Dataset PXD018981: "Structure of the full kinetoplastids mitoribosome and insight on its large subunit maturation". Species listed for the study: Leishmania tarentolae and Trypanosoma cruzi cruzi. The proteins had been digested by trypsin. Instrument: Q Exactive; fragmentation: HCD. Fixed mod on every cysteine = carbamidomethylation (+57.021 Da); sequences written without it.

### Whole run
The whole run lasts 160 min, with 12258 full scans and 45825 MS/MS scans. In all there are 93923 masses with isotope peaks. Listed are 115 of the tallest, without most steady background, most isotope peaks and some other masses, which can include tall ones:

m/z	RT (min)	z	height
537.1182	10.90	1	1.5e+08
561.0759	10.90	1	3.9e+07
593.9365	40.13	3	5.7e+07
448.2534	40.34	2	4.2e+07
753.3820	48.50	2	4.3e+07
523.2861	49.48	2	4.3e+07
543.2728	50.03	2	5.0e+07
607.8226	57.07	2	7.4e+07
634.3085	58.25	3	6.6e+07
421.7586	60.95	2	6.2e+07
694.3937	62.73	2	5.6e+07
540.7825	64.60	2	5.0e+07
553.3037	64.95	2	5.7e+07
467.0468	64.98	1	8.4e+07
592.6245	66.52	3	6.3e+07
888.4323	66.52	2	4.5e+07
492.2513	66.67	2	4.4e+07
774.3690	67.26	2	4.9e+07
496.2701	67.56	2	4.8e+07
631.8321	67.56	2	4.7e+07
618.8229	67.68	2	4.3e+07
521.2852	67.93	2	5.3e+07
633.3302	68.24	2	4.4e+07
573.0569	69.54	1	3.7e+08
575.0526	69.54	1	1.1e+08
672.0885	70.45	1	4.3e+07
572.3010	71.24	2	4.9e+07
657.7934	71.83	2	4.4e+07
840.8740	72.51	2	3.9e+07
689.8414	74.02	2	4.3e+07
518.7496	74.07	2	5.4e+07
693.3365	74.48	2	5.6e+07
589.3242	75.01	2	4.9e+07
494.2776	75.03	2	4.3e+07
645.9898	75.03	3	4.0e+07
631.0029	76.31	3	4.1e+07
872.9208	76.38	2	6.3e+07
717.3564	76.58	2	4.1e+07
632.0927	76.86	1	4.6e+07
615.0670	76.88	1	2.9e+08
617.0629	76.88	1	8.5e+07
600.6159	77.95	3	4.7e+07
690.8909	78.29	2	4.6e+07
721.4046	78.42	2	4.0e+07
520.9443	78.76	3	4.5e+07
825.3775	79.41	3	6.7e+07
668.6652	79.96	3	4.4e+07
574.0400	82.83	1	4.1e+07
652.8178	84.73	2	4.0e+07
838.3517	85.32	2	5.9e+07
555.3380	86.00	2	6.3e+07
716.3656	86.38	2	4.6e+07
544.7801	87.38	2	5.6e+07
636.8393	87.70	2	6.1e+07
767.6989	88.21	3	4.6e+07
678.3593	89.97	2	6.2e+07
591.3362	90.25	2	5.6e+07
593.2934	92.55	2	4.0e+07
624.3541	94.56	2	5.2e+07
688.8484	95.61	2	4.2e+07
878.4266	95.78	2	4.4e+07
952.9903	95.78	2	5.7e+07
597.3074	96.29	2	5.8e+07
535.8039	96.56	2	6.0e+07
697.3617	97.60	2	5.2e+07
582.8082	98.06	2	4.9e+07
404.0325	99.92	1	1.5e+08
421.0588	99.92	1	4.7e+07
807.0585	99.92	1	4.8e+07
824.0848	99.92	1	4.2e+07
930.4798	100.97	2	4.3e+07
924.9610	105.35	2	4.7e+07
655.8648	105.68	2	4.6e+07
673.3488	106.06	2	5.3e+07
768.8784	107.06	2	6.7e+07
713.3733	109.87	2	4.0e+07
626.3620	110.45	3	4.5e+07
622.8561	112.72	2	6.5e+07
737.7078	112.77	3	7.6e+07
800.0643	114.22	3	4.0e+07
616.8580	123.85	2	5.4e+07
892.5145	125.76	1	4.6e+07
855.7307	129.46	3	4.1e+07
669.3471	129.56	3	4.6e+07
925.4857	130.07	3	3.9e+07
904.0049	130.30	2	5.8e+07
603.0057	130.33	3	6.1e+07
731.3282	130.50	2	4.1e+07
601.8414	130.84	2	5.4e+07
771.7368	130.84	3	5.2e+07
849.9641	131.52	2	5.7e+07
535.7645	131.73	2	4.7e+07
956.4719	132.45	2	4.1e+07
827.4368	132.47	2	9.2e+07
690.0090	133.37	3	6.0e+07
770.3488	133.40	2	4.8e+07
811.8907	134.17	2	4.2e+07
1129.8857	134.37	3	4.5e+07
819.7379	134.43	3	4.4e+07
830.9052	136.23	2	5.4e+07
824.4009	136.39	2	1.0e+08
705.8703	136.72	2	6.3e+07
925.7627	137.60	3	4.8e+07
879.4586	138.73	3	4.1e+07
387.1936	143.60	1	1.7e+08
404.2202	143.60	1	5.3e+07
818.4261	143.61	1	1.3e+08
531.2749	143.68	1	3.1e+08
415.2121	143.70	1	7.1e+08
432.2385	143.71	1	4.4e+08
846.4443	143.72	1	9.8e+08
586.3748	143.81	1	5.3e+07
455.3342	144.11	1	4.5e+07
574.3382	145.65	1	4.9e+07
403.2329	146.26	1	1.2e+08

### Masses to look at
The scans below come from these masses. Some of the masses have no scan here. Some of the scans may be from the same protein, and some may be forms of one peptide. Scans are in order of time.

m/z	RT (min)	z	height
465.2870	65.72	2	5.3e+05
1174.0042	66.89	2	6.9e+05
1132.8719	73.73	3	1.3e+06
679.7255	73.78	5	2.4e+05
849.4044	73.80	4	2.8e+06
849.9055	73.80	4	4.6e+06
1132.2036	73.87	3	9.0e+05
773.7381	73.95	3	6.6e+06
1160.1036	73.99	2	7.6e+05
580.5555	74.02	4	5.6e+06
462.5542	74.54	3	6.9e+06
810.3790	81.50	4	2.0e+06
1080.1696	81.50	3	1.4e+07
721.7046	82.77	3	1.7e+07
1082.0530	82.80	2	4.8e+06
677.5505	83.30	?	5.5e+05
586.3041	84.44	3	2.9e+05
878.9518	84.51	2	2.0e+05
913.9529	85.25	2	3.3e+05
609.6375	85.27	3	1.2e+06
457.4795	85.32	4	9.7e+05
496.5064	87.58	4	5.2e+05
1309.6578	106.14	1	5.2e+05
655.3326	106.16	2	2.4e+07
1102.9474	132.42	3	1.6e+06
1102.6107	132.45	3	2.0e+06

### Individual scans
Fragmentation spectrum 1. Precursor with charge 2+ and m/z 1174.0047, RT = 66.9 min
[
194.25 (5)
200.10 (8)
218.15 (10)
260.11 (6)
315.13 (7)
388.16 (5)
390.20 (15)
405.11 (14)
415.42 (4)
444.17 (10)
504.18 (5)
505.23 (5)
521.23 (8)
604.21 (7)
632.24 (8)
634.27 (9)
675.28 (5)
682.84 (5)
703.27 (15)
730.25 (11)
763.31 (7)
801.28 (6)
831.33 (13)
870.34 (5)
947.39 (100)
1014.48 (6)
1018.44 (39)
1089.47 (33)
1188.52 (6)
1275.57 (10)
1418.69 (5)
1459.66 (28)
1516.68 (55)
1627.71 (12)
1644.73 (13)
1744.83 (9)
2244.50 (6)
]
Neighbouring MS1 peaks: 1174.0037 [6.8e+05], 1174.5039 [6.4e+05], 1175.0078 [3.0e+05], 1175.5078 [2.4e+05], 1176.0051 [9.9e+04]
Peak identities: {"200.10": "b2", "218.15": "y2", "260.11": "internal CV", "315.13": "b3", "390.20": "y4", "405.11": "internal DEC", "444.17": "b4", "505.23": "y5", "604.21": "b5", "634.27": "y6", "675.28": "a6", "703.27": "b6", "763.31": "y7", "831.33": "b7", "870.34": "b8-18", "947.39": "y9", "1018.44": "y10", "1089.47": "y11", "1275.57": "y13", "1459.66": "y15", "1516.68": "y16", "1627.71": "y17-17", "1644.73": "y17"}
Proposed sequence: AQDECVQGPSSVAAPSEEDGDAK
Posterior probability: 0.99
Protein: Uncharacterized protein (LtaPh_1503300, A0A640KHI2)

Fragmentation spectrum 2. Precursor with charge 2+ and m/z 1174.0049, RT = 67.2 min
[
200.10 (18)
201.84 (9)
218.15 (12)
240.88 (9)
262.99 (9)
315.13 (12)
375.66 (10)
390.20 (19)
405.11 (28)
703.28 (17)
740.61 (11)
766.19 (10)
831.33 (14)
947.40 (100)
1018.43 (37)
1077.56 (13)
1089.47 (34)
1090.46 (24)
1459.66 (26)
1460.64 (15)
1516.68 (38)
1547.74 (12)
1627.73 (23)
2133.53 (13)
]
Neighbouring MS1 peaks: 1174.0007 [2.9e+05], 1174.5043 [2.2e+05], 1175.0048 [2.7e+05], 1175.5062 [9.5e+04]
The same precursor as scan 1 and at about the same time. The peaks in common include that scan's b7, y2, y4, y9, y10, y11, y15 and y16.
Peak identities: {"200.10": "b2", "218.15": "y2", "315.13": "b3", "390.20": "y4", "405.11": "internal DEC", "703.28": "b6", "831.33": "b7", "947.40": "y9", "1018.43": "y10", "1089.47": "y11", "1459.66": "y15", "1516.68": "y16", "1627.73": "y17-17"}
Proposed sequence: AQDECVQGPSSVAAPSEEDGDAK
Posterior probability: 0.90
Protein: Uncharacterized protein (LtaPh_1503300, A0A640KHI2)

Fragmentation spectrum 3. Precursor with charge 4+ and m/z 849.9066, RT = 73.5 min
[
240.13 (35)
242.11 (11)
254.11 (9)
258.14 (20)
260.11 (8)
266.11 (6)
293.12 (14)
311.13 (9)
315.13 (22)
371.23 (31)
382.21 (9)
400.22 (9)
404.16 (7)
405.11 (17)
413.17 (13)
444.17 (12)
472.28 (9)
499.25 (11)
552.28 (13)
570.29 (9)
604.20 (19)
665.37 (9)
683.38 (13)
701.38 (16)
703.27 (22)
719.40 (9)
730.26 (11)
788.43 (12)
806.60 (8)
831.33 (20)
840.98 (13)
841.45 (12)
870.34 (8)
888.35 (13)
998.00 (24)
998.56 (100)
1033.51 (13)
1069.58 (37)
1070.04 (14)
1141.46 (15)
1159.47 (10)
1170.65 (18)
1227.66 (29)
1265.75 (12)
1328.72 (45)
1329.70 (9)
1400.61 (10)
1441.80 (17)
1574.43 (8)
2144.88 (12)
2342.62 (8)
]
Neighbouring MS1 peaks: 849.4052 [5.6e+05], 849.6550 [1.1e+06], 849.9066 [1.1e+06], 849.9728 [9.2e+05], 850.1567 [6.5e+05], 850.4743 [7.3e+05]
Peak identities: {"240.13": "internal AAP", "242.11": "internal GPS", "258.14": "internal SVA", "315.13": "b3", "382.21": "internal VQGP", "405.11": "internal DEC", "444.17": "b4", "604.20": "b5", "703.27": "b6", "719.40": "y14^2+", "831.33": "b7", "870.34": "b8-18", "888.35": "b8", "998.00": "y19^2+", "1033.51": "y20^2+", "1141.46": "b11-18", "1159.47": "b11", "1265.75": "y12", "1400.61": "b14"}
Proposed sequence: AQDECVQGPSSVAAPSEEDGDAKGAQTLPAPRR selected as M+2
Posterior probability: 0.90
Protein: Uncharacterized protein (LtaPh_1503300, A0A640KHI2)

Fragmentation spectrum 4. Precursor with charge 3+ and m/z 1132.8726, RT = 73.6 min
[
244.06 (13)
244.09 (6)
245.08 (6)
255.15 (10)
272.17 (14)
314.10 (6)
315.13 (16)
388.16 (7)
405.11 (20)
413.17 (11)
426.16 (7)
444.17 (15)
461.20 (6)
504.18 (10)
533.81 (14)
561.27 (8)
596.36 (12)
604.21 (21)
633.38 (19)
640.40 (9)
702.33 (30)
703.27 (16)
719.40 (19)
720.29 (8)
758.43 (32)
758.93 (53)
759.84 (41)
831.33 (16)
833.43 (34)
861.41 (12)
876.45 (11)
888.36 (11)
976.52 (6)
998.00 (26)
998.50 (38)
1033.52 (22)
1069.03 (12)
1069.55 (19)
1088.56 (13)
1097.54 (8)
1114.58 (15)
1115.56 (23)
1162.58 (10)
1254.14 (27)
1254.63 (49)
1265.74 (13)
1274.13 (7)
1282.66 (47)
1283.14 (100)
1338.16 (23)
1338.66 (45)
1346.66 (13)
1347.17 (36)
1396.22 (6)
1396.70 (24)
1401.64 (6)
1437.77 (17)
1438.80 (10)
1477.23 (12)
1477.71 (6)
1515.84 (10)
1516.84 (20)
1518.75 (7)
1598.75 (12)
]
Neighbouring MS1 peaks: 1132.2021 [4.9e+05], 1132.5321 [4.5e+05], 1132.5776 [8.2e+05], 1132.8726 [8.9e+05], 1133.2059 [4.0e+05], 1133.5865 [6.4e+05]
Peak identities: {"244.09": "internal GDA", "315.13": "b3", "388.16": "internal CVQ", "405.11": "internal DEC", "426.16": "b4-18", "444.17": "b4", "504.18": "internal DECV", "533.81": "y10^2+", "596.36": "y5", "604.21": "b5", "633.38": "y12^2+", "703.27": "b6", "719.40": "y14^2+", "831.33": "b7", "888.36": "b8", "998.00": "y19^2+", "998.50": "y19^2+ 13C", "1033.52": "y20^2+", "1069.03": "y21^2+", "1254.14": "y25^2+", "1265.74": "y12", "1274.13": "y26-17^2+", "1282.66": "y26^2+", "1338.16": "y27-17^2+", "1338.66": "y27-17^2+ 13C", "1346.66": "y27^2+", "1347.17": "y27^2+ 13C", "1396.22": "y28^2+", "1437.77": "y14"}
Proposed sequence: AQDECVQGPSSVAAPSEEDGDAKGAQTLPAPRR selected as M+2
Posterior probability: 0.90
Protein: Uncharacterized protein (LtaPh_1503300, A0A640KHI2)

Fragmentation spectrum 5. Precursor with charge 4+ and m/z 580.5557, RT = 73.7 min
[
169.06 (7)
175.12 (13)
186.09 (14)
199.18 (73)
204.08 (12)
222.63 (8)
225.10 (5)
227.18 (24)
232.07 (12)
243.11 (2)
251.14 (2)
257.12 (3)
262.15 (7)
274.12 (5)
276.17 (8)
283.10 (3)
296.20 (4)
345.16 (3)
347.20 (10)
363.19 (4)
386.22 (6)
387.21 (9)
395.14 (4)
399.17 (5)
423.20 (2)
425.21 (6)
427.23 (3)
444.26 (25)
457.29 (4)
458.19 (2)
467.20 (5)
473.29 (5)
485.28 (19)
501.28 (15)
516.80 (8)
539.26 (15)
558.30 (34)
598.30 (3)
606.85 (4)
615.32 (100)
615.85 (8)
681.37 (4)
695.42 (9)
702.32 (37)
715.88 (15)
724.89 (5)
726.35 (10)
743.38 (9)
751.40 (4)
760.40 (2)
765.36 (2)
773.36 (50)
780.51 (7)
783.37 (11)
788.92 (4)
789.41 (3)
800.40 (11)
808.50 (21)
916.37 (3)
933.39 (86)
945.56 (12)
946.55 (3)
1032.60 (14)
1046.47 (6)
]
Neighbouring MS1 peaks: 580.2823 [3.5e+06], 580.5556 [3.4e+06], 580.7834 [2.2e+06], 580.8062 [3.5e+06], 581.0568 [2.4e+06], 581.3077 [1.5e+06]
Peak identities: {"175.12": "y1", "186.09": "internal GQ", "199.18": "internal LI-28", "222.63": "y4^2+", "225.10": "internal HS", "227.18": "internal LI", "243.11": "internal GQG", "251.14": "y5^2+", "257.12": "internal AGQ", "276.17": "y2", "347.20": "y3", "363.19": "y8-18^2+", "386.22": "b4", "423.20": "internal HSPT", "427.23": "y4-17", "444.26": "y4", "457.29": "a5", "473.29": "b9^2+", "485.28": "b5", "501.28": "y5", "516.80": "b10^2+", "558.30": "y6", "598.30": "y7-17", "606.85": "b12-18^2+", "615.32": "y7", "615.85": "b12^2+", "681.37": "b13^2+", "695.42": "b7", "715.88": "b14-18^2+", "724.89": "b14^2+", "726.35": "y8-17", "743.38": "y8", "751.40": "b15-18^2+", "760.40": "b15^2+", "780.51": "a8", "783.37": "y9-17", "788.92": "b16^2+", "800.40": "y9", "808.50": "b8", "945.56": "b9", "1032.60": "b10"}
Proposed sequence: RGATVPLIHSPTMSAGQGGGPATR
Posterior probability: 0.99
Protein: Uncharacterized protein (LtaPh_1503300, A0A640KHI2)

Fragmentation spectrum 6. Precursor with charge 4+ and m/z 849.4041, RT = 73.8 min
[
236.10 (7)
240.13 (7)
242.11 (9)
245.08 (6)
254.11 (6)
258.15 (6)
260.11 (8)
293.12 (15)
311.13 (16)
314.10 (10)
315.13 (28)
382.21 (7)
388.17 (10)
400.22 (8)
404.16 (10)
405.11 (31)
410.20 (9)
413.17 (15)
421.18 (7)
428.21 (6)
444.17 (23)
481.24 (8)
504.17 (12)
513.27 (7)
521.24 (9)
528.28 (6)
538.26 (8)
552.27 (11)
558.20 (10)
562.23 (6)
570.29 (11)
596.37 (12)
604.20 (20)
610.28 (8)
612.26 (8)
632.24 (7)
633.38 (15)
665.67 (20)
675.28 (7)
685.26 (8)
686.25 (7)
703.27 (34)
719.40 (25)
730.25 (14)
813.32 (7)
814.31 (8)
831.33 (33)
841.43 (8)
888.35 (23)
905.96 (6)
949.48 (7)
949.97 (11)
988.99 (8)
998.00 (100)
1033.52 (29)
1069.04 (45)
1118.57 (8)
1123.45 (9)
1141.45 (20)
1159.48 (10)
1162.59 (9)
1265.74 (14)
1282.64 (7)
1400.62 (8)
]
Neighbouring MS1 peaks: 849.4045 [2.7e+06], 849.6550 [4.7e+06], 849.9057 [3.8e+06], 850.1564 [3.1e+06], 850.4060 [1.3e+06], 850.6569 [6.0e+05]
Compared with scan 2, this peptide measures about 1047.59 Da heavier. Shared peaks include scan 2's b3, b6 and b7. Shifted by that mass: that scan's y2 to 1265.74 (y12 here).
Peak identities: {"240.13": "internal AAP", "242.11": "internal GPS", "245.08": "internal DE", "258.15": "internal SVA", "260.11": "internal CV", "315.13": "b3", "382.21": "internal VQGP", "388.17": "internal CVQ", "405.11": "internal DEC", "444.17": "b4", "504.17": "internal DECV", "513.27": "internal PSSVAA", "558.20": "internal PSEED", "596.37": "y5", "604.20": "b5", "633.38": "y12^2+", "665.67": "y19^3+", "675.28": "a6", "685.26": "b6-18", "686.25": "b6-17", "703.27": "b6", "719.40": "y14^2+", "813.32": "b7-18", "814.31": "b7-17", "831.33": "b7", "841.43": "y16^2+", "888.35": "b8", "905.96": "y17^2+", "949.48": "y18^2+", "949.97": "y18^2+ 13C", "988.99": "y19-18^2+", "998.00": "y19^2+", "1033.52": "y20^2+", "1069.04": "y21^2+", "1118.57": "y22^2+", "1141.45": "b11-18", "1159.48": "b11", "1265.74": "y12", "1282.64": "y26^2+", "1400.62": "b14"}
Proposed sequence: AQDECVQGPSSVAAPSEEDGDAKGAQTLPAPRR
Posterior probability: 0.99
Protein: Uncharacterized protein (LtaPh_1503300, A0A640KHI2)

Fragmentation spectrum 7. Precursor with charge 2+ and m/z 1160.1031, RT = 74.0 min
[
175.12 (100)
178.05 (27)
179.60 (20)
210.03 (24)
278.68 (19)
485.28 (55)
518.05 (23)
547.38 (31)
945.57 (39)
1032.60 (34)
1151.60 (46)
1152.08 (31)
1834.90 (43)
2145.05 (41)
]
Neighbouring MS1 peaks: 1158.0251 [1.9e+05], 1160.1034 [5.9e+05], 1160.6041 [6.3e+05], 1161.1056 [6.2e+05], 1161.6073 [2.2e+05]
Same neutral mass as scan 5, in a different charge state and at about the same time. Recurring here: scan 5's b5, b9, b10 and y1.
Peak identities: {"175.12": "y1", "485.28": "b5", "945.57": "b9", "1032.60": "b10", "1151.60": "parent-17^2+", "1834.90": "y19", "2145.05": "b23"}
Proposed sequence: RGATVPLIHSPTMSAGQGGGPATR
Posterior probability: 0.60
Protein: Uncharacterized protein (LtaPh_1503300, A0A640KHI2), if the peptide is right

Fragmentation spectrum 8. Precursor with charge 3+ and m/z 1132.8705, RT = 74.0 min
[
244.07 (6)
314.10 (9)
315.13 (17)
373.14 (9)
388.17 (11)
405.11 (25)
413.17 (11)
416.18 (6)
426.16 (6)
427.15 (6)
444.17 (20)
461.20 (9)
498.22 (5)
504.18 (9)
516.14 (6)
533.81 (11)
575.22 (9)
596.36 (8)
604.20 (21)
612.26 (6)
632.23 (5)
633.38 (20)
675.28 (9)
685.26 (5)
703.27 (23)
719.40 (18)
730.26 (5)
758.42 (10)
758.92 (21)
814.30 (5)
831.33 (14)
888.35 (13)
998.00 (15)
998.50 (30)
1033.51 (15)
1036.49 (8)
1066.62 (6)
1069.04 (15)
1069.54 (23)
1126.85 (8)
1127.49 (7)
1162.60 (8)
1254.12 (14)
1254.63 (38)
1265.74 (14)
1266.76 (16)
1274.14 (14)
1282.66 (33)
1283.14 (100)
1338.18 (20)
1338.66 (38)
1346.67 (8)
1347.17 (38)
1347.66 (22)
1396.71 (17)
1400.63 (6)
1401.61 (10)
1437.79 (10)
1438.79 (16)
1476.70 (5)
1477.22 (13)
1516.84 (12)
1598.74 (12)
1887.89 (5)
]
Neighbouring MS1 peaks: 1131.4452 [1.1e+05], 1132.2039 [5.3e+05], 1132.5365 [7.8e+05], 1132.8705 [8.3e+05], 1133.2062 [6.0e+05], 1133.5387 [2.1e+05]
Peak identities: {"315.13": "b3", "373.14": "internal QDE", "388.17": "internal CVQ", "405.11": "internal DEC", "416.18": "a4", "426.16": "b4-18", "427.15": "b4-17", "444.17": "b4", "504.18": "internal DECV", "533.81": "y10^2+", "596.36": "y5", "604.20": "b5", "633.38": "y12^2+", "675.28": "a6", "685.26": "b6-18", "703.27": "b6", "719.40": "y14^2+", "814.30": "b7-17", "831.33": "b7", "888.35": "b8", "998.00": "y19^2+", "998.50": "y19^2+ 13C", "1033.51": "y20^2+", "1066.62": "y10", "1069.04": "y21^2+", "1069.54": "y21^2+ 13C", "1254.12": "y25^2+", "1254.63": "y25^2+ 13C", "1265.74": "y12", "1266.76": "y12 13C", "1274.14": "y26-17^2+", "1346.67": "y27^2+", "1347.17": "y27^2+ 13C", "1400.63": "b14", "1437.79": "y14", "1438.79": "y14 13C"}
Proposed sequence: AQDECVQGPSSVAAPSEEDGDAKGAQTLPAPRR selected as M+2
Posterior probability: 0.90
Protein: Uncharacterized protein (LtaPh_1503300, A0A640KHI2)

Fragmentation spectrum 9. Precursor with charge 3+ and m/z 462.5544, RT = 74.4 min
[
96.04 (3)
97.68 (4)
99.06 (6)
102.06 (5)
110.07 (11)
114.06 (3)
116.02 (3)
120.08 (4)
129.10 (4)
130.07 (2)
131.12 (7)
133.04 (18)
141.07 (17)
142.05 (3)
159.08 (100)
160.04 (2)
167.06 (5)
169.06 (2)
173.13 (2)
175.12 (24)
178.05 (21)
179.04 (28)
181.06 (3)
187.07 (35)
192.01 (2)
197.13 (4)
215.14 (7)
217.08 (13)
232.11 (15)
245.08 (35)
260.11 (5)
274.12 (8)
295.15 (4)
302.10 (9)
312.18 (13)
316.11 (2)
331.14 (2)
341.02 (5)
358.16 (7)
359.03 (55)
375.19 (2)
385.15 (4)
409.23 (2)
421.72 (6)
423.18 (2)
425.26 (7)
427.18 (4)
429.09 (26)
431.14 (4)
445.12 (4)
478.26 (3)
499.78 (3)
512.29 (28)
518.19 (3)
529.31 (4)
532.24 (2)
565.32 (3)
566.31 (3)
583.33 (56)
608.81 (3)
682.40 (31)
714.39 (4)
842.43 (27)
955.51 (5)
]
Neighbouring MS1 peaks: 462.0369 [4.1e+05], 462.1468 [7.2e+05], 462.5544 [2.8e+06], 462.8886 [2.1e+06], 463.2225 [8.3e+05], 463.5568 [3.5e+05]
Peak identities: {"102.06": "Imm-E", "110.07": "Imm-H", "133.04": "Imm-C(cam)", "159.08": "a2", "169.06": "b2-18", "175.12": "y1", "187.07": "b2", "217.08": "internal DE-28", "232.11": "internal CV-28", "245.08": "internal DE", "260.11": "internal CV", "274.12": "internal LC", "295.15": "y2-17", "302.10": "b3", "312.18": "y2", "316.11": "internal ADE", "331.14": "internal CVA", "358.16": "internal DEL", "421.72": "y7^2+", "425.26": "y3", "431.14": "b4", "478.26": "y8^2+", "512.29": "y4", "518.19": "internal DELC", "565.32": "y5-18", "566.31": "y5-17", "583.33": "y5", "682.40": "y6", "842.43": "y7", "955.51": "y8"}
Proposed sequence: DADELCVASIHR
Posterior probability: 0.99
Protein: Uncharacterized protein (LtaPh_1503300, A0A640KHI2)

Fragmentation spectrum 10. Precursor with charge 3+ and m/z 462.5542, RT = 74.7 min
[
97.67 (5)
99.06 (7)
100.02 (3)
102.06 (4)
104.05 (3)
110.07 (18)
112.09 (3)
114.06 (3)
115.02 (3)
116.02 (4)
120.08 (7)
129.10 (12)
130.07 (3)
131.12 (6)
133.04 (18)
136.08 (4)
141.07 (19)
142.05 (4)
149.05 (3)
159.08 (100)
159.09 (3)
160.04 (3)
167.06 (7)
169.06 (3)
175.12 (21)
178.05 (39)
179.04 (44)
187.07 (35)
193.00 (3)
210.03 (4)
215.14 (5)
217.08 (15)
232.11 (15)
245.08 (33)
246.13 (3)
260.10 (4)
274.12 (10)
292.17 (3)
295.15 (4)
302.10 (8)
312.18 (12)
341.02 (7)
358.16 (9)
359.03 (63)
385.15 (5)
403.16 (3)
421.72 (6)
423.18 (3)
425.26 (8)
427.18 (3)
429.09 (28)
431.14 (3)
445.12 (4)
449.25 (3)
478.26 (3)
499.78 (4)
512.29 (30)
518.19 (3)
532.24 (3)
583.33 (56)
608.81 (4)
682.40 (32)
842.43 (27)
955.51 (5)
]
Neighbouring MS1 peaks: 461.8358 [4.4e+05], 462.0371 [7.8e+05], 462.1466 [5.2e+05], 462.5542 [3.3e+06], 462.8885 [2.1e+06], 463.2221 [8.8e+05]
Same precursor as scan 9 and at about the same time. Recurring here: scan 9's y3, y4, y5, y6, y7, y7^2+, y8 and y8^2+.
Peak identities: {"102.06": "Imm-E", "110.07": "Imm-H", "112.09": "Imm-R-17", "133.04": "Imm-C(cam)", "159.08": "a2", "169.06": "b2-18", "175.12": "y1", "187.07": "b2", "217.08": "internal DE-28", "232.11": "internal CV-28", "245.08": "internal DE", "246.13": "internal LC-28", "260.10": "internal CV", "274.12": "internal LC", "292.17": "y5^2+", "295.15": "y2-17", "302.10": "b3", "312.18": "y2", "358.16": "internal DEL", "385.15": "internal ELC-18", "403.16": "internal ELC", "421.72": "y7^2+", "425.26": "y3", "431.14": "b4", "478.26": "y8^2+", "512.29": "y4", "518.19": "internal DELC", "583.33": "y5", "682.40": "y6", "842.43": "y7", "955.51": "y8"}
Proposed sequence: DADELCVASIHR
Posterior probability: 0.99
Protein: Uncharacterized protein (LtaPh_1503300, A0A640KHI2)

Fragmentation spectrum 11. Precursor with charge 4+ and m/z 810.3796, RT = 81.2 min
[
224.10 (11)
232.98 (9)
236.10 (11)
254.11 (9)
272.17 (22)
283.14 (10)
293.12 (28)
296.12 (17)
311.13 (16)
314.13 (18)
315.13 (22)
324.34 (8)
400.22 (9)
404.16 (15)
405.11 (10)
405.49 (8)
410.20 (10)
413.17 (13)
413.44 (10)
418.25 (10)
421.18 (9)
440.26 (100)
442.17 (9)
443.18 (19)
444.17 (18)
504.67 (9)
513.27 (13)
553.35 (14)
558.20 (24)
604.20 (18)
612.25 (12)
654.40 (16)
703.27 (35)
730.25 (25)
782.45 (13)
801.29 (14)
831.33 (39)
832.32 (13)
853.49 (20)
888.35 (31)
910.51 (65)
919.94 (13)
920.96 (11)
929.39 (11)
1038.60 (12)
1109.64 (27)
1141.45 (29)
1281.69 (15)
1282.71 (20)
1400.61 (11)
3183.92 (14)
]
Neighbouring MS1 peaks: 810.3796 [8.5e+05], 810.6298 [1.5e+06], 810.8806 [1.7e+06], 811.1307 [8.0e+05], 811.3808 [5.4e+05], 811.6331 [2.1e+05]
Against scan 6, this peptide measures about 156.10 Da lighter. Recurring here: that scan's b3, b4, b5, b6, b7, b8 and b14. Shifted by that mass, divided by the ion's charge: that scan's y5 to 440.26 (y4 here), y12 to 1109.64 (y11 here), y19^2+ to 919.94 (y18^2+ here).
Peak identities: {"272.17": "y2", "283.14": "internal QGP", "296.12": "internal PSE-18", "314.13": "internal PSE", "315.13": "b3", "405.11": "internal DEC", "418.25": "y8-18^2+", "440.26": "y4", "443.18": "internal PSEE", "444.17": "b4", "513.27": "internal PSSVAA", "553.35": "y5", "558.20": "internal PSEED", "604.20": "b5", "654.40": "y6", "703.27": "b6", "782.45": "y7", "831.33": "b7", "853.49": "y8", "888.35": "b8", "910.51": "y9", "919.94": "y18^2+", "1038.60": "y10", "1109.64": "y11", "1141.45": "b11-18", "1281.69": "y13", "1282.71": "y13 13C", "1400.61": "b14"}
Proposed sequence: AQDECVQGPSSVAAPSEEDGDAKGAQTLPAPR
Posterior probability: 0.99
Protein: Uncharacterized protein (LtaPh_1503300, A0A640KHI2)

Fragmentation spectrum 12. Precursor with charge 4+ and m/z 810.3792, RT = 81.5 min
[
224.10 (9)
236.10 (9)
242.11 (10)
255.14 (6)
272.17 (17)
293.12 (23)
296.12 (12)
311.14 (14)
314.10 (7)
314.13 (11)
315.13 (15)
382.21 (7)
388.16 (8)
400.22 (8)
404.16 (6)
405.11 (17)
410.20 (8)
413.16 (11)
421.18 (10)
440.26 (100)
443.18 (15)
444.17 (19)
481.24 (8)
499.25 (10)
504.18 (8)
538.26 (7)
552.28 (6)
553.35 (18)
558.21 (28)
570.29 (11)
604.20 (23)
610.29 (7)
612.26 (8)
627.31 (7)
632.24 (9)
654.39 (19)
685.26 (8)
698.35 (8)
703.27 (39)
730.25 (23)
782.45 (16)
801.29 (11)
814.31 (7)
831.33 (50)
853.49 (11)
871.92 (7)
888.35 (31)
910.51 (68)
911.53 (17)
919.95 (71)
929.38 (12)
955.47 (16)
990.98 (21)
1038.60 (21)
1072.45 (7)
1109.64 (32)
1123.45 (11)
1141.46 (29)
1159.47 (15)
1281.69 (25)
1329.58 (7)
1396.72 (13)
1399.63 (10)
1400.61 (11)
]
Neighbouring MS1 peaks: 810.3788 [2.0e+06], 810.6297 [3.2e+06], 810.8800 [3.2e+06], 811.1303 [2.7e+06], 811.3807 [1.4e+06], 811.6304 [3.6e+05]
The same precursor as scan 11 and at about the same time. Shared peaks include that scan's y6, y7, y8, y9, y10, y11, y13 and y18^2+.
Peak identities: {"224.10": "internal GPS-18", "242.11": "internal GPS", "255.14": "y2-17", "272.17": "y2", "296.12": "internal PSE-18", "314.13": "internal PSE", "315.13": "b3", "382.21": "internal VQGP", "388.16": "internal CVQ", "405.11": "internal DEC", "440.26": "y4", "443.18": "internal PSEE", "444.17": "b4", "504.18": "internal DECV", "552.28": "y16^3+", "553.35": "y5", "558.21": "internal PSEED", "604.20": "b5", "654.39": "y6", "685.26": "b6-18", "703.27": "b6", "782.45": "y7", "814.31": "b7-17", "831.33": "b7", "853.49": "y8", "888.35": "b8", "910.51": "y9", "919.95": "y18^2+", "955.47": "y19^2+", "990.98": "y20^2+", "1038.60": "y10", "1072.45": "b10", "1109.64": "y11", "1141.46": "b11-18", "1159.47": "b11", "1281.69": "y13", "1329.58": "b13", "1396.72": "y14", "1400.61": "b14"}
Proposed sequence: AQDECVQGPSSVAAPSEEDGDAKGAQTLPAPR
Posterior probability: 0.99
Protein: Uncharacterized protein (LtaPh_1503300, A0A640KHI2)

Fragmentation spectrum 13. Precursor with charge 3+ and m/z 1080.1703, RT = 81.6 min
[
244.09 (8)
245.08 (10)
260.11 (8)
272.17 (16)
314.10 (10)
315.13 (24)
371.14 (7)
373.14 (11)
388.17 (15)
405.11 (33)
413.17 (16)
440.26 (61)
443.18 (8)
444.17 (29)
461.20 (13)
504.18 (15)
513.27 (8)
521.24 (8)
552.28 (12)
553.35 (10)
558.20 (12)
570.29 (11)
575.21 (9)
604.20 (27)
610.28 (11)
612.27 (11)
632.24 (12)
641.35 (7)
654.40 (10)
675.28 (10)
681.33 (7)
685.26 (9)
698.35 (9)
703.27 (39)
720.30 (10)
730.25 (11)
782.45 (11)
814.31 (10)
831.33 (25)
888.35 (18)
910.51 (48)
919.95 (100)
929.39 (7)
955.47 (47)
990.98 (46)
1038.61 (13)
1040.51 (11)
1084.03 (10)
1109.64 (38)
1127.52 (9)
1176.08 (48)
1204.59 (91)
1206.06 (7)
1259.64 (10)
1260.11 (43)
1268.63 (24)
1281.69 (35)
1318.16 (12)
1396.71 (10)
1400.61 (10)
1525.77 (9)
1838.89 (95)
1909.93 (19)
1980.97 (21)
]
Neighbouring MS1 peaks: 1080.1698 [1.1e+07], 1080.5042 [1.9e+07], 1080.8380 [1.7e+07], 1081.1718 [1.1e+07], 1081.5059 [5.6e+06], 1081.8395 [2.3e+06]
Same neutral mass as scan 11, in a different charge state and at about the same time. The peaks in common include that scan's y5, y6, y7, y9, y10, y11, y13 and y18^2+.
Peak identities: {"244.09": "internal QD", "245.08": "internal DE", "260.11": "internal CV", "272.17": "y2", "315.13": "b3", "373.14": "internal QDE", "388.17": "internal CVQ", "405.11": "internal DEC", "440.26": "y4", "444.17": "b4", "504.18": "internal DECV", "513.27": "internal PSSVAA", "553.35": "y5", "558.20": "internal PSEED", "604.20": "b5", "641.35": "y13^2+", "654.40": "y6", "675.28": "a6", "685.26": "b6-18", "703.27": "b6", "782.45": "y7", "814.31": "b7-17", "831.33": "b7", "888.35": "b8", "910.51": "y9", "919.95": "y18^2+", "955.47": "y19^2+", "990.98": "y20^2+", "1038.61": "y10", "1040.51": "y21^2+", "1084.03": "y22^2+", "1109.64": "y11", "1176.08": "y24^2+", "1204.59": "y25^2+", "1260.11": "y26-17^2+", "1268.63": "y26^2+", "1281.69": "y13", "1318.16": "y27^2+", "1396.71": "y14", "1400.61": "b14", "1525.77": "y15", "1838.89": "y18", "1909.93": "y19", "1980.97": "y20"}
Proposed sequence: AQDECVQGPSSVAAPSEEDGDAKGAQTLPAPR
Posterior probability: 0.99
Protein: Uncharacterized protein (LtaPh_1503300, A0A640KHI2)

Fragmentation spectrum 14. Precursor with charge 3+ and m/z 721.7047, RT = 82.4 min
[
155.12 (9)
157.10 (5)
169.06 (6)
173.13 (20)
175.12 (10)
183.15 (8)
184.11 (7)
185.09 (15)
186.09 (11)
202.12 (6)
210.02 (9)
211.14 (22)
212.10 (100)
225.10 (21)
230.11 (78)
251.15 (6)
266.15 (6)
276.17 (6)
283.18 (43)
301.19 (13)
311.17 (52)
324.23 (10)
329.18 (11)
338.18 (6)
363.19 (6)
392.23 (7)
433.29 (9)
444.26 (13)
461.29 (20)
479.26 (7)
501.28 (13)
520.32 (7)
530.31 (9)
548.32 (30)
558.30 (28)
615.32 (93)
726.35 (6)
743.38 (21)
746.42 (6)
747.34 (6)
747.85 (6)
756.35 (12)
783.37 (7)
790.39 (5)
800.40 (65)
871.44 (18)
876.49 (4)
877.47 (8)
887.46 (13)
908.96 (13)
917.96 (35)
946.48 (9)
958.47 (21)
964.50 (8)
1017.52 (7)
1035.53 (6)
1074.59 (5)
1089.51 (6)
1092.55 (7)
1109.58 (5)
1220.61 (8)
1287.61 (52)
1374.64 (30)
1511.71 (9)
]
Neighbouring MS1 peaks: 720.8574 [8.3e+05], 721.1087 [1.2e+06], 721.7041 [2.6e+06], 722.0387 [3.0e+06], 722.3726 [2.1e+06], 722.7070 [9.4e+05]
Relative to scan 5, this peptide measures about 156.10 Da lighter. The peaks in common include that scan's y1, y2, y4, y5, y6, y7, y8 and y9. Moved by the same mass: that scan's b4 to 230.11 (b3 here), b5 to 329.18 (b4 here), b10 to 876.49 (b9 here).
Peak identities: {"157.10": "internal SP-28", "175.12": "y1", "183.15": "internal PL-28", "185.09": "internal SP", "186.09": "internal GQ", "202.12": "a3", "211.14": "internal PL", "212.10": "b3-18", "225.10": "internal HS", "230.11": "b3", "251.15": "internal IH", "276.17": "y2", "301.19": "a4", "311.17": "b4-18", "324.23": "internal PLI", "329.18": "b4", "338.18": "internal IHS", "363.19": "y8-18^2+", "444.26": "y4", "461.29": "internal PLIH", "501.28": "y5", "548.32": "internal PLIHS", "558.30": "y6", "615.32": "y7", "726.35": "y8-17", "743.38": "y8", "756.35": "y16^2+", "783.37": "y9-17", "800.40": "y9", "871.44": "y10", "876.49": "b9", "908.96": "b20^2+", "917.96": "y19^2+", "958.47": "y11", "1074.59": "b11", "1089.51": "y12", "1287.61": "y14", "1374.64": "y15", "1511.71": "y16"}
Proposed sequence: GATVPLIHSPTMSAGQGGGPATR
Posterior probability: 0.99
Protein: Uncharacterized protein (LtaPh_1503300, A0A640KHI2)

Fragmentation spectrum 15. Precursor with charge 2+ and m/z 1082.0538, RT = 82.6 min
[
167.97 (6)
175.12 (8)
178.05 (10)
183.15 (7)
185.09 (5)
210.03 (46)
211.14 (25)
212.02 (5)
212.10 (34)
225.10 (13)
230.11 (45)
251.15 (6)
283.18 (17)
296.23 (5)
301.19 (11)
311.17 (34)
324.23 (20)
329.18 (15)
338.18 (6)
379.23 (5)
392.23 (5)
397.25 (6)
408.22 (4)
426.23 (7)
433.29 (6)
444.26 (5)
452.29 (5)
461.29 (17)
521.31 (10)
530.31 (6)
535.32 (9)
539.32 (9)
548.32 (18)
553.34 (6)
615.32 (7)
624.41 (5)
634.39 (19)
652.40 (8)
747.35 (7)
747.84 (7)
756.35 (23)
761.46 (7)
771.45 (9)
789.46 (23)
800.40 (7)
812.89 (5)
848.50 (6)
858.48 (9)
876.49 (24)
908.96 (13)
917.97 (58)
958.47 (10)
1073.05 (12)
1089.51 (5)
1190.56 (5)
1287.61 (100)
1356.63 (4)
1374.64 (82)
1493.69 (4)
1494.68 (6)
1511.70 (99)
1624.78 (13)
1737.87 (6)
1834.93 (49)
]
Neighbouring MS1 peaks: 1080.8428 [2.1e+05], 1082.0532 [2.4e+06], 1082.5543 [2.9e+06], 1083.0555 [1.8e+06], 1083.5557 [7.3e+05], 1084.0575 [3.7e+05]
Same neutral mass as scan 14, at another charge and at about the same time. Shared peaks include that scan's y9, y11, y12, y14, y15, y16, y16^2+ and y19^2+.
Peak identities: {"175.12": "y1", "183.15": "internal PL-28", "185.09": "internal SP", "211.14": "internal PL", "212.10": "b3-18", "225.10": "internal HS", "230.11": "b3", "251.15": "internal IH", "301.19": "a4", "311.17": "b4-18", "324.23": "internal PLI", "329.18": "b4", "338.18": "internal IHS", "408.22": "b5-18", "426.23": "b5", "444.26": "y4", "461.29": "internal PLIH", "521.31": "b6-18", "539.32": "b6", "548.32": "internal PLIHS", "615.32": "y7", "624.41": "a7", "634.39": "b7-18", "652.40": "b7", "747.35": "y16-18^2+", "747.84": "y16-17^2+", "756.35": "y16^2+", "761.46": "a8", "771.45": "b8-18", "789.46": "b8", "800.40": "y9", "812.89": "y17^2+", "848.50": "a9", "858.48": "b9-18", "876.49": "b9", "908.96": "b20^2+", "917.97": "y19^2+", "958.47": "y11", "1073.05": "parent-18^2+", "1089.51": "y12", "1190.56": "y13", "1287.61": "y14", "1356.63": "y15-18", "1374.64": "y15", "1493.69": "y16-18", "1494.68": "y16-17", "1511.70": "y16", "1624.78": "y17", "1737.87": "y18", "1834.93": "y19"}
Proposed sequence: GATVPLIHSPTMSAGQGGGPATR
Posterior probability: 0.99
Protein: Uncharacterized protein (LtaPh_1503300, A0A640KHI2)

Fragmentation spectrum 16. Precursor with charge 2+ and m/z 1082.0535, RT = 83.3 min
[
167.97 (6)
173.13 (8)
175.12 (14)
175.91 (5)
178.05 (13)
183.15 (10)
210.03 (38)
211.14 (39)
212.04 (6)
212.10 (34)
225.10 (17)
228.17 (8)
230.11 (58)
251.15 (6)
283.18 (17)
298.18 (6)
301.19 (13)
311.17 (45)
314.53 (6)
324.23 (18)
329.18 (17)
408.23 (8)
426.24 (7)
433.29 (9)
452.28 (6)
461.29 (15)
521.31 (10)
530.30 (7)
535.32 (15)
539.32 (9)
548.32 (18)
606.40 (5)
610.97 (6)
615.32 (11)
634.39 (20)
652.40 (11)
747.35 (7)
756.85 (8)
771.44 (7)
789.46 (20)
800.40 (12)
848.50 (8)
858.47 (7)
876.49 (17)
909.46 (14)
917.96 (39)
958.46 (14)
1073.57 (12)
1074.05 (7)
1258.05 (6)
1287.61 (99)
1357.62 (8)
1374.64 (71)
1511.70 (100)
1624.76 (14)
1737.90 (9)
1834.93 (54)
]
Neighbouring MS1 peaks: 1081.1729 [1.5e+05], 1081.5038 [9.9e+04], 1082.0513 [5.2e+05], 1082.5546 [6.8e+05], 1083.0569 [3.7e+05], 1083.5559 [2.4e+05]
The same neutral mass as scan 14, at another charge. The peaks in common include scan 14's y1, y7, y9, y11, y14, y15, y16 and y19^2+.
Peak identities: {"175.12": "y1", "183.15": "internal PL-28", "211.14": "internal PL", "212.10": "b3-18", "225.10": "internal HS", "230.11": "b3", "251.15": "internal IH", "298.18": "internal TVP", "301.19": "a4", "311.17": "b4-18", "324.23": "internal PLI", "329.18": "b4", "408.23": "b5-18", "426.24": "b5", "461.29": "internal PLIH", "521.31": "b6-18", "539.32": "b6", "548.32": "internal PLIHS", "615.32": "y7", "634.39": "b7-18", "652.40": "b7", "747.35": "y16-18^2+", "771.44": "b8-18", "789.46": "b8", "800.40": "y9", "848.50": "a9", "858.47": "b9-18", "876.49": "b9", "909.46": "y19-17^2+", "917.96": "y19^2+", "958.46": "y11", "1287.61": "y14", "1357.62": "y15-17", "1374.64": "y15", "1511.70": "y16", "1624.76": "y17", "1737.90": "y18", "1834.93": "y19"}
Proposed sequence: GATVPLIHSPTMSAGQGGGPATR
Posterior probability: 0.99
Protein: Uncharacterized protein (LtaPh_1503300, A0A640KHI2)

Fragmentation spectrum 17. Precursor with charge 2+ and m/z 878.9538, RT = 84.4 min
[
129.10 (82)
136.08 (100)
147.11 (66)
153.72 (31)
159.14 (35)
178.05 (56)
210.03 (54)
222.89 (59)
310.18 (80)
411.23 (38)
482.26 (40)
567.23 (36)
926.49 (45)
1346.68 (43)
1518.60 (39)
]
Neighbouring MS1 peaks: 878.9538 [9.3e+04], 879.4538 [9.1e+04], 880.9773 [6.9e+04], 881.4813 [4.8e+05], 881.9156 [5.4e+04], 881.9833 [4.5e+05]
Peak identities: {"129.10": "y1-18", "136.08": "Imm-Y", "147.11": "y1", "310.18": "y2", "411.23": "y3", "482.26": "y4", "926.49": "b8", "1346.68": "b12"}
Proposed sequence: SNNINRINSYVATYK
Posterior probability: 0.90
Protein: Uncharacterized protein (LtaPh_1503300, A0A640KHI2)

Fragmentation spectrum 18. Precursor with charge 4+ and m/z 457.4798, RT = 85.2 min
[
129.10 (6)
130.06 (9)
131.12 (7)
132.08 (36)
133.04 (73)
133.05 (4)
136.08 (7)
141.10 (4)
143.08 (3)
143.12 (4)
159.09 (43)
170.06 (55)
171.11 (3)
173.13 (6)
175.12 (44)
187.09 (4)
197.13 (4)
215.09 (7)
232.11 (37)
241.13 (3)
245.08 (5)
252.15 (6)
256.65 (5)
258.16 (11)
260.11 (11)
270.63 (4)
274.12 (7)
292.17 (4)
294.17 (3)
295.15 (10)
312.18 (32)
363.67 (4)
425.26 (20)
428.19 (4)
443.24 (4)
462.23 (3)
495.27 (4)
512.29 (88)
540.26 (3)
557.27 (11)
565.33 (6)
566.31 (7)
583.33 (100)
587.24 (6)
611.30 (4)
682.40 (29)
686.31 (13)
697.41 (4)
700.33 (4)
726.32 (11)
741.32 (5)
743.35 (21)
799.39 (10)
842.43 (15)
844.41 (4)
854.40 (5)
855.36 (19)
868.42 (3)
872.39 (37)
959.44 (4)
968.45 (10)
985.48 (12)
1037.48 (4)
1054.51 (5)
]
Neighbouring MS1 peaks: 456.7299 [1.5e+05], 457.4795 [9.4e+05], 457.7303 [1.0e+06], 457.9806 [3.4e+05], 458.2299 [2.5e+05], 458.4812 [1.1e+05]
Relative to scan 9, this peptide measures about 441.25 Da heavier. Shared peaks include scan 9's y1, y2, y3, y4, y5, y6 and y7. Shifted by that mass: scan 9's b3 to 743.35 (b6 here), b4 to 872.39 (b7 here).
Peak identities: {"133.04": "Imm-C(cam)", "143.12": "internal VA-28", "159.09": "Imm-W", "171.11": "internal VA", "175.12": "y1", "232.11": "internal CV-28", "245.08": "internal DE", "256.65": "y4^2+", "258.16": "a2", "260.11": "internal CV", "270.63": "b4-17^2+", "274.12": "internal LC", "292.17": "y5^2+", "294.17": "y2-18", "295.15": "y2-17", "312.18": "y2", "363.67": "b6-17^2+", "425.26": "y3", "428.19": "b7-17^2+", "495.27": "y4-17", "512.29": "y4", "540.26": "b4-17", "565.33": "y5-18", "583.33": "y5", "611.30": "b5-17", "682.40": "y6", "726.32": "b6-17", "743.35": "b6", "842.43": "y7", "855.36": "b7-17", "872.39": "b7", "968.45": "b8-17", "985.48": "b8"}
Proposed sequence: WVRDADELCVASIHR
Posterior probability: 0.99
Protein: Uncharacterized protein (LtaPh_1503300, A0A640KHI2)

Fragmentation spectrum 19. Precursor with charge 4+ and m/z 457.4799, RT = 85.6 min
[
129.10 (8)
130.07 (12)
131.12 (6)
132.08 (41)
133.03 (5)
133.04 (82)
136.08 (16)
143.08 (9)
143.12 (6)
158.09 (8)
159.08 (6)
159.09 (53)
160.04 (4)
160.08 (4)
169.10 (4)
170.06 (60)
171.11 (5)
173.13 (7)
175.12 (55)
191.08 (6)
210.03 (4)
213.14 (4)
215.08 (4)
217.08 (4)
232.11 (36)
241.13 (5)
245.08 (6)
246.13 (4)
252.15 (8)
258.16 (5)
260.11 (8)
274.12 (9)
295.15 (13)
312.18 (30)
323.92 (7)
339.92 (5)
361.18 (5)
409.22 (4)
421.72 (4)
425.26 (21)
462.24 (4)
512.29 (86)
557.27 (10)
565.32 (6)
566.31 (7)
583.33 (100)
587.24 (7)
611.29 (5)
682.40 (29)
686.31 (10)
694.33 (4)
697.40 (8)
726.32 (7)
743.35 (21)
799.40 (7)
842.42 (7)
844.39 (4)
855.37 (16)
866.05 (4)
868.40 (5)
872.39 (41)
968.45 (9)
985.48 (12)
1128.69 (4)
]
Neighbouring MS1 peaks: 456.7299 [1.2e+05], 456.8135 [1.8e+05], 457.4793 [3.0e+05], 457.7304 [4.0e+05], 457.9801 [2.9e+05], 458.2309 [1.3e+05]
The same precursor as scan 18 and at about the same time. Recurring here: that scan's b8, y1, y2, y3, y4, y5, y6 and y7.
Peak identities: {"133.04": "Imm-C(cam)", "143.12": "internal VA-28", "158.09": "y1-17", "159.09": "Imm-W", "171.11": "internal VA", "175.12": "y1", "213.14": "y3^2+", "217.08": "internal DE-28", "232.11": "internal CV-28", "245.08": "internal DE", "246.13": "internal LC-28", "258.16": "a2", "260.11": "internal CV", "274.12": "internal LC", "295.15": "y2-17", "312.18": "y2", "409.22": "internal ASIH", "421.72": "y7^2+", "425.26": "y3", "512.29": "y4", "565.32": "y5-18", "566.31": "y5-17", "583.33": "y5", "611.29": "b5-17", "682.40": "y6", "726.32": "b6-17", "743.35": "b6", "842.42": "y7", "844.39": "a7", "855.37": "b7-17", "872.39": "b7", "968.45": "b8-17", "985.48": "b8"}
Proposed sequence: WVRDADELCVASIHR
Posterior probability: 0.99
Protein: Uncharacterized protein (LtaPh_1503300, A0A640KHI2)

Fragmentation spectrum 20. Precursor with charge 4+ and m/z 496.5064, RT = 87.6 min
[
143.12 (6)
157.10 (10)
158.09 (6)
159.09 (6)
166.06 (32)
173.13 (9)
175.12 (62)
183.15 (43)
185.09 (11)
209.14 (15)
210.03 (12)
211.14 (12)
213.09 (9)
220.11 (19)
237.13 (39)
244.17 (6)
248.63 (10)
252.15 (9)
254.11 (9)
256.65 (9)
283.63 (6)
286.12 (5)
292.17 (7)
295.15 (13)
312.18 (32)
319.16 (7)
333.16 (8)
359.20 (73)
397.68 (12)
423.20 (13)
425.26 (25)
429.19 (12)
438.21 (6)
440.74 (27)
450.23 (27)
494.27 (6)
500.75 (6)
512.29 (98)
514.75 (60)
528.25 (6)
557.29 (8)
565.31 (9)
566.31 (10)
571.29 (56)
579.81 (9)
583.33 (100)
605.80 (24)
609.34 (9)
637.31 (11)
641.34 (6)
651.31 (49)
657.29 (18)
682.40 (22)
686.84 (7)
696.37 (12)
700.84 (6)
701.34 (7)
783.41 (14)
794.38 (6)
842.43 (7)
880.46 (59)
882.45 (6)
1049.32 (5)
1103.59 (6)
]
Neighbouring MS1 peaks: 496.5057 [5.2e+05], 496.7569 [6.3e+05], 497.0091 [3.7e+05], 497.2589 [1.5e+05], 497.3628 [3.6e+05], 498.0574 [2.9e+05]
Compared with scan 19, this peptide measures about 156.11 Da heavier. Recurring here: that scan's y1, y2, y3, y4, y5, y6 and y7.
Peak identities: {"158.09": "y1-17", "159.09": "Imm-W", "175.12": "y1", "256.65": "y4^2+", "292.17": "y5^2+", "295.15": "y2-17", "312.18": "y2", "425.26": "y3", "450.23": "b7^2+", "512.29": "y4", "514.75": "b8^2+", "571.29": "b9^2+", "583.33": "y5", "651.31": "b10^2+", "682.40": "y6", "700.84": "b11^2+", "701.34": "b11^2+ 13C", "842.43": "y7"}
Proposed sequence: RWVRDADELCVASIHR
Posterior probability: 0.99
Protein: Uncharacterized protein (LtaPh_1503300, A0A640KHI2)
Probable second peptide in the scan: VHSFGHLDPLPSSLHPSR/4 at m/z 496.51, with b2 237.13, y3 359.20, b5 528.25, y5 609.34, y7 783.41, y8 880.46

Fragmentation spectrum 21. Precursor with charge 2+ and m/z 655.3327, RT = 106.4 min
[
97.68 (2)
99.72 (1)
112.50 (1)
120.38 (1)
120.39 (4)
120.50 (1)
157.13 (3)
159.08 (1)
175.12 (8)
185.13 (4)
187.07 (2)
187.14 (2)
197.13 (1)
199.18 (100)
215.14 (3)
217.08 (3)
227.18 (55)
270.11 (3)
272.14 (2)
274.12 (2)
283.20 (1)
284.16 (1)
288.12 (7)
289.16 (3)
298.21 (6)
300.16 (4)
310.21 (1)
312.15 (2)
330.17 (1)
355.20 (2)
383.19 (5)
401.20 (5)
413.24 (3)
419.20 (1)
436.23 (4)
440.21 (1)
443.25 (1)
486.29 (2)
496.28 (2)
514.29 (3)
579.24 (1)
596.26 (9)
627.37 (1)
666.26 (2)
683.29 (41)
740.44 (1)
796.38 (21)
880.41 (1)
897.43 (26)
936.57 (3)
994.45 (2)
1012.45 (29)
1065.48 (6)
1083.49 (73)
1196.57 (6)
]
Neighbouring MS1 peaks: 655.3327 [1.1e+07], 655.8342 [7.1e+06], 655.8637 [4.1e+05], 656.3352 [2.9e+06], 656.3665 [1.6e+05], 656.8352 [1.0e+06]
Peak identities: {"157.13": "internal LA-28", "159.08": "internal AD-28", "175.12": "y1", "185.13": "internal LA", "187.07": "internal AD", "187.14": "internal TL-28", "197.13": "internal TL-18", "199.18": "a2", "215.14": "internal TL", "217.08": "internal DT", "227.18": "b2", "270.11": "internal ADT-18", "272.14": "y2-17", "288.12": "internal ADT", "289.16": "y2", "298.21": "b3", "300.16": "internal LAD", "312.15": "internal DTL-18", "330.17": "internal DTL", "401.20": "internal LADT", "413.24": "b4", "419.20": "y3-17", "436.23": "y3", "440.21": "y7-18^2+", "486.29": "a5", "496.28": "b5-18", "514.29": "b5", "579.24": "y4-17", "596.26": "y4", "627.37": "b6", "666.26": "y5-17", "683.29": "y5", "796.38": "y6", "897.43": "y7", "994.45": "y8-18", "1012.45": "y8", "1065.48": "y9-18", "1083.49": "y9", "1196.57": "y10"}
Proposed sequence: LLADTLSCFNR
Posterior probability: 0.99
Protein: Uncharacterized protein (LtaPh_1503300, A0A640KHI2)

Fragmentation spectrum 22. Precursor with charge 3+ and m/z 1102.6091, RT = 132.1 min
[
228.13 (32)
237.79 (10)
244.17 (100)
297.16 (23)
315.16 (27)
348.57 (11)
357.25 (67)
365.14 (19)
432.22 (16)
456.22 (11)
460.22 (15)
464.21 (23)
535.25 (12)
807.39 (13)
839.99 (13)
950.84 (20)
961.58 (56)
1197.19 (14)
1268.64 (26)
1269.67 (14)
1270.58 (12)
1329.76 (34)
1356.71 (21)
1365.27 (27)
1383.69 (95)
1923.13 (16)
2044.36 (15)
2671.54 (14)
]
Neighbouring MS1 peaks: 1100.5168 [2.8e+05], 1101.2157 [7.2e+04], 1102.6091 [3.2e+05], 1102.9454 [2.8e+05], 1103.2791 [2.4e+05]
Peak identities: {"228.13": "b2", "244.17": "y2", "297.16": "b3-18", "315.16": "b3", "357.25": "y3", "365.14": "internal NSY", "460.22": "b4-18", "464.21": "internal NSYV", "961.58": "y16^2+", "1197.19": "y20^2+", "1268.64": "b11", "1356.71": "b23^2+", "1383.69": "b12"}
Proposed sequence: INSYVATYKLDDPQWRPLLLPEVHVLPK selected as M+1
Posterior probability: 0.90
Protein: Uncharacterized protein (LtaPh_1503300, A0A640KHI2)

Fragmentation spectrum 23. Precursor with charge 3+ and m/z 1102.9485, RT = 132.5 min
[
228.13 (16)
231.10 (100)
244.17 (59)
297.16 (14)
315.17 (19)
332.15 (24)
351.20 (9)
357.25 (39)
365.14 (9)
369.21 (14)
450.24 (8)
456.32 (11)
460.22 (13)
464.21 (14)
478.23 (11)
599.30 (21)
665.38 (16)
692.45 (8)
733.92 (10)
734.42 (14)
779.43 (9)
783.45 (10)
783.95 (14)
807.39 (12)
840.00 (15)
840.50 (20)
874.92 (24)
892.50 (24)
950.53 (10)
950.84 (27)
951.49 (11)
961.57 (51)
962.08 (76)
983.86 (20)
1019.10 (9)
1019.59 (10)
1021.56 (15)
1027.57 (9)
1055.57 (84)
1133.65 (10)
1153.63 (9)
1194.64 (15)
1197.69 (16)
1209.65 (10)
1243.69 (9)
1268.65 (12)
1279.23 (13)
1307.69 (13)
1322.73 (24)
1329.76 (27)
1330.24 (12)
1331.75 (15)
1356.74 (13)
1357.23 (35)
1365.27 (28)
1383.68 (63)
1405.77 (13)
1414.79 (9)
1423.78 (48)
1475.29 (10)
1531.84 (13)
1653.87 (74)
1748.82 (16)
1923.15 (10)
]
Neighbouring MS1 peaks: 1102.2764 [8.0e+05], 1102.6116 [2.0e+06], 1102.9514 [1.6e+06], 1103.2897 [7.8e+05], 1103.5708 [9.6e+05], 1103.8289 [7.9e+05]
Peak identities: {"228.13": "b2", "244.17": "y2", "297.16": "b3-18", "315.17": "b3", "357.25": "y3", "450.24": "a4", "456.32": "y4", "460.22": "b4-18", "478.23": "b4", "692.45": "y6", "779.43": "internal PQ(deam)WRPL", "840.00": "y14-18^2+", "840.50": "y14-17^2+", "962.08": "y16^2+", "1019.59": "y17^2+", "1133.65": "y19^2+", "1153.63": "b10", "1194.64": "b20^2+", "1197.69": "y20^2+", "1268.65": "b11", "1279.23": "y21^2+", "1307.69": "b22^2+", "1329.76": "y22^2+", "1356.74": "y23-17^2+", "1357.23": "b23^2+", "1365.27": "y23^2+", "1383.68": "b12", "1405.77": "y24-18^2+", "1414.79": "y24^2+", "1475.29": "b25^2+", "1531.84": "b26^2+", "1923.15": "y16"}
Proposed sequence: INSYVATYKLDDPQ(deam)WRPLLLPEVHVLPK selected as M+1
Posterior probability: 0.90
Protein: Uncharacterized protein (LtaPh_1503300, A0A640KHI2)

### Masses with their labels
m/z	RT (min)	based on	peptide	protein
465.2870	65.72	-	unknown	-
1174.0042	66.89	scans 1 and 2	AQDECVQGPSSVAAPSEEDGDAK	Uncharacterized protein (A0A640KHI2)
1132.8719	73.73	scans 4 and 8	AQDECVQGPSSVAAPSEEDGDAKGAQTLPAPRR selected as M+2	Uncharacterized protein (A0A640KHI2)
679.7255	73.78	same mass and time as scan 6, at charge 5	AQDECVQGPSSVAAPSEEDGDAKGAQTLPAPRR	Uncharacterized protein (A0A640KHI2)
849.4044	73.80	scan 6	AQDECVQGPSSVAAPSEEDGDAKGAQTLPAPRR	Uncharacterized protein (A0A640KHI2)
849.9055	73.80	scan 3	AQDECVQGPSSVAAPSEEDGDAKGAQTLPAPRR selected as M+2	Uncharacterized protein (A0A640KHI2)
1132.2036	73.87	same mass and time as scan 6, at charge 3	AQDECVQGPSSVAAPSEEDGDAKGAQTLPAPRR	Uncharacterized protein (A0A640KHI2)
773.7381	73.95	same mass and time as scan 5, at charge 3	RGATVPLIHSPTMSAGQGGGPATR	Uncharacterized protein (A0A640KHI2)
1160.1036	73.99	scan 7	RGATVPLIHSPTMSAGQGGGPATR (uncertain)	Uncharacterized protein (A0A640KHI2), if the peptide is right
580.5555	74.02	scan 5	RGATVPLIHSPTMSAGQGGGPATR	Uncharacterized protein (A0A640KHI2)
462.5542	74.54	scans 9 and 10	DADELCVASIHR	Uncharacterized protein (A0A640KHI2)
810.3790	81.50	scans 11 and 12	AQDECVQGPSSVAAPSEEDGDAKGAQTLPAPR	Uncharacterized protein (A0A640KHI2)
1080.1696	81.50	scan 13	AQDECVQGPSSVAAPSEEDGDAKGAQTLPAPR	Uncharacterized protein (A0A640KHI2)
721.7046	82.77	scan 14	GATVPLIHSPTMSAGQGGGPATR	Uncharacterized protein (A0A640KHI2)
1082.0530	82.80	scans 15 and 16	GATVPLIHSPTMSAGQGGGPATR	Uncharacterized protein (A0A640KHI2)
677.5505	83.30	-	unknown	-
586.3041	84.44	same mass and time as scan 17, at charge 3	SNNINRINSYVATYK	Uncharacterized protein (A0A640KHI2)
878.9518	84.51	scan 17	SNNINRINSYVATYK	Uncharacterized protein (A0A640KHI2)
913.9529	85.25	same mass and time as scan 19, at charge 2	WVRDADELCVASIHR	Uncharacterized protein (A0A640KHI2)
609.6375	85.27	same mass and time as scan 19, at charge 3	WVRDADELCVASIHR	Uncharacterized protein (A0A640KHI2)
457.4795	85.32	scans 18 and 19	WVRDADELCVASIHR	Uncharacterized protein (A0A640KHI2)
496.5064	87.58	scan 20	RWVRDADELCVASIHR	Uncharacterized protein (A0A640KHI2)
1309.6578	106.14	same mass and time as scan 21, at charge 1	LLADTLSCFNR	Uncharacterized protein (A0A640KHI2)
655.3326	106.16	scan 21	LLADTLSCFNR	Uncharacterized protein (A0A640KHI2)
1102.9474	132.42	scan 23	INSYVATYKLDDPQ(deam)WRPLLLPEVHVLPK selected as M+1	Uncharacterized protein (A0A640KHI2)
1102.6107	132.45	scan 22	INSYVATYKLDDPQWRPLLLPEVHVLPK selected as M+1	Uncharacterized protein (A0A640KHI2)

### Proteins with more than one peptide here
- Scans 1, 2, 3, 4, 5, 6, 8, 9, 10, 11, 12, 13, 14, 15, 16, 17, 18, 19, 20, 21, 22 and 23: 11 peptides of Uncharacterized protein (LtaPh_1503300, A0A640KHI2). These scans cover residues 37-71 and 86-167 of its 799 residues. Scan 7 may belong here too.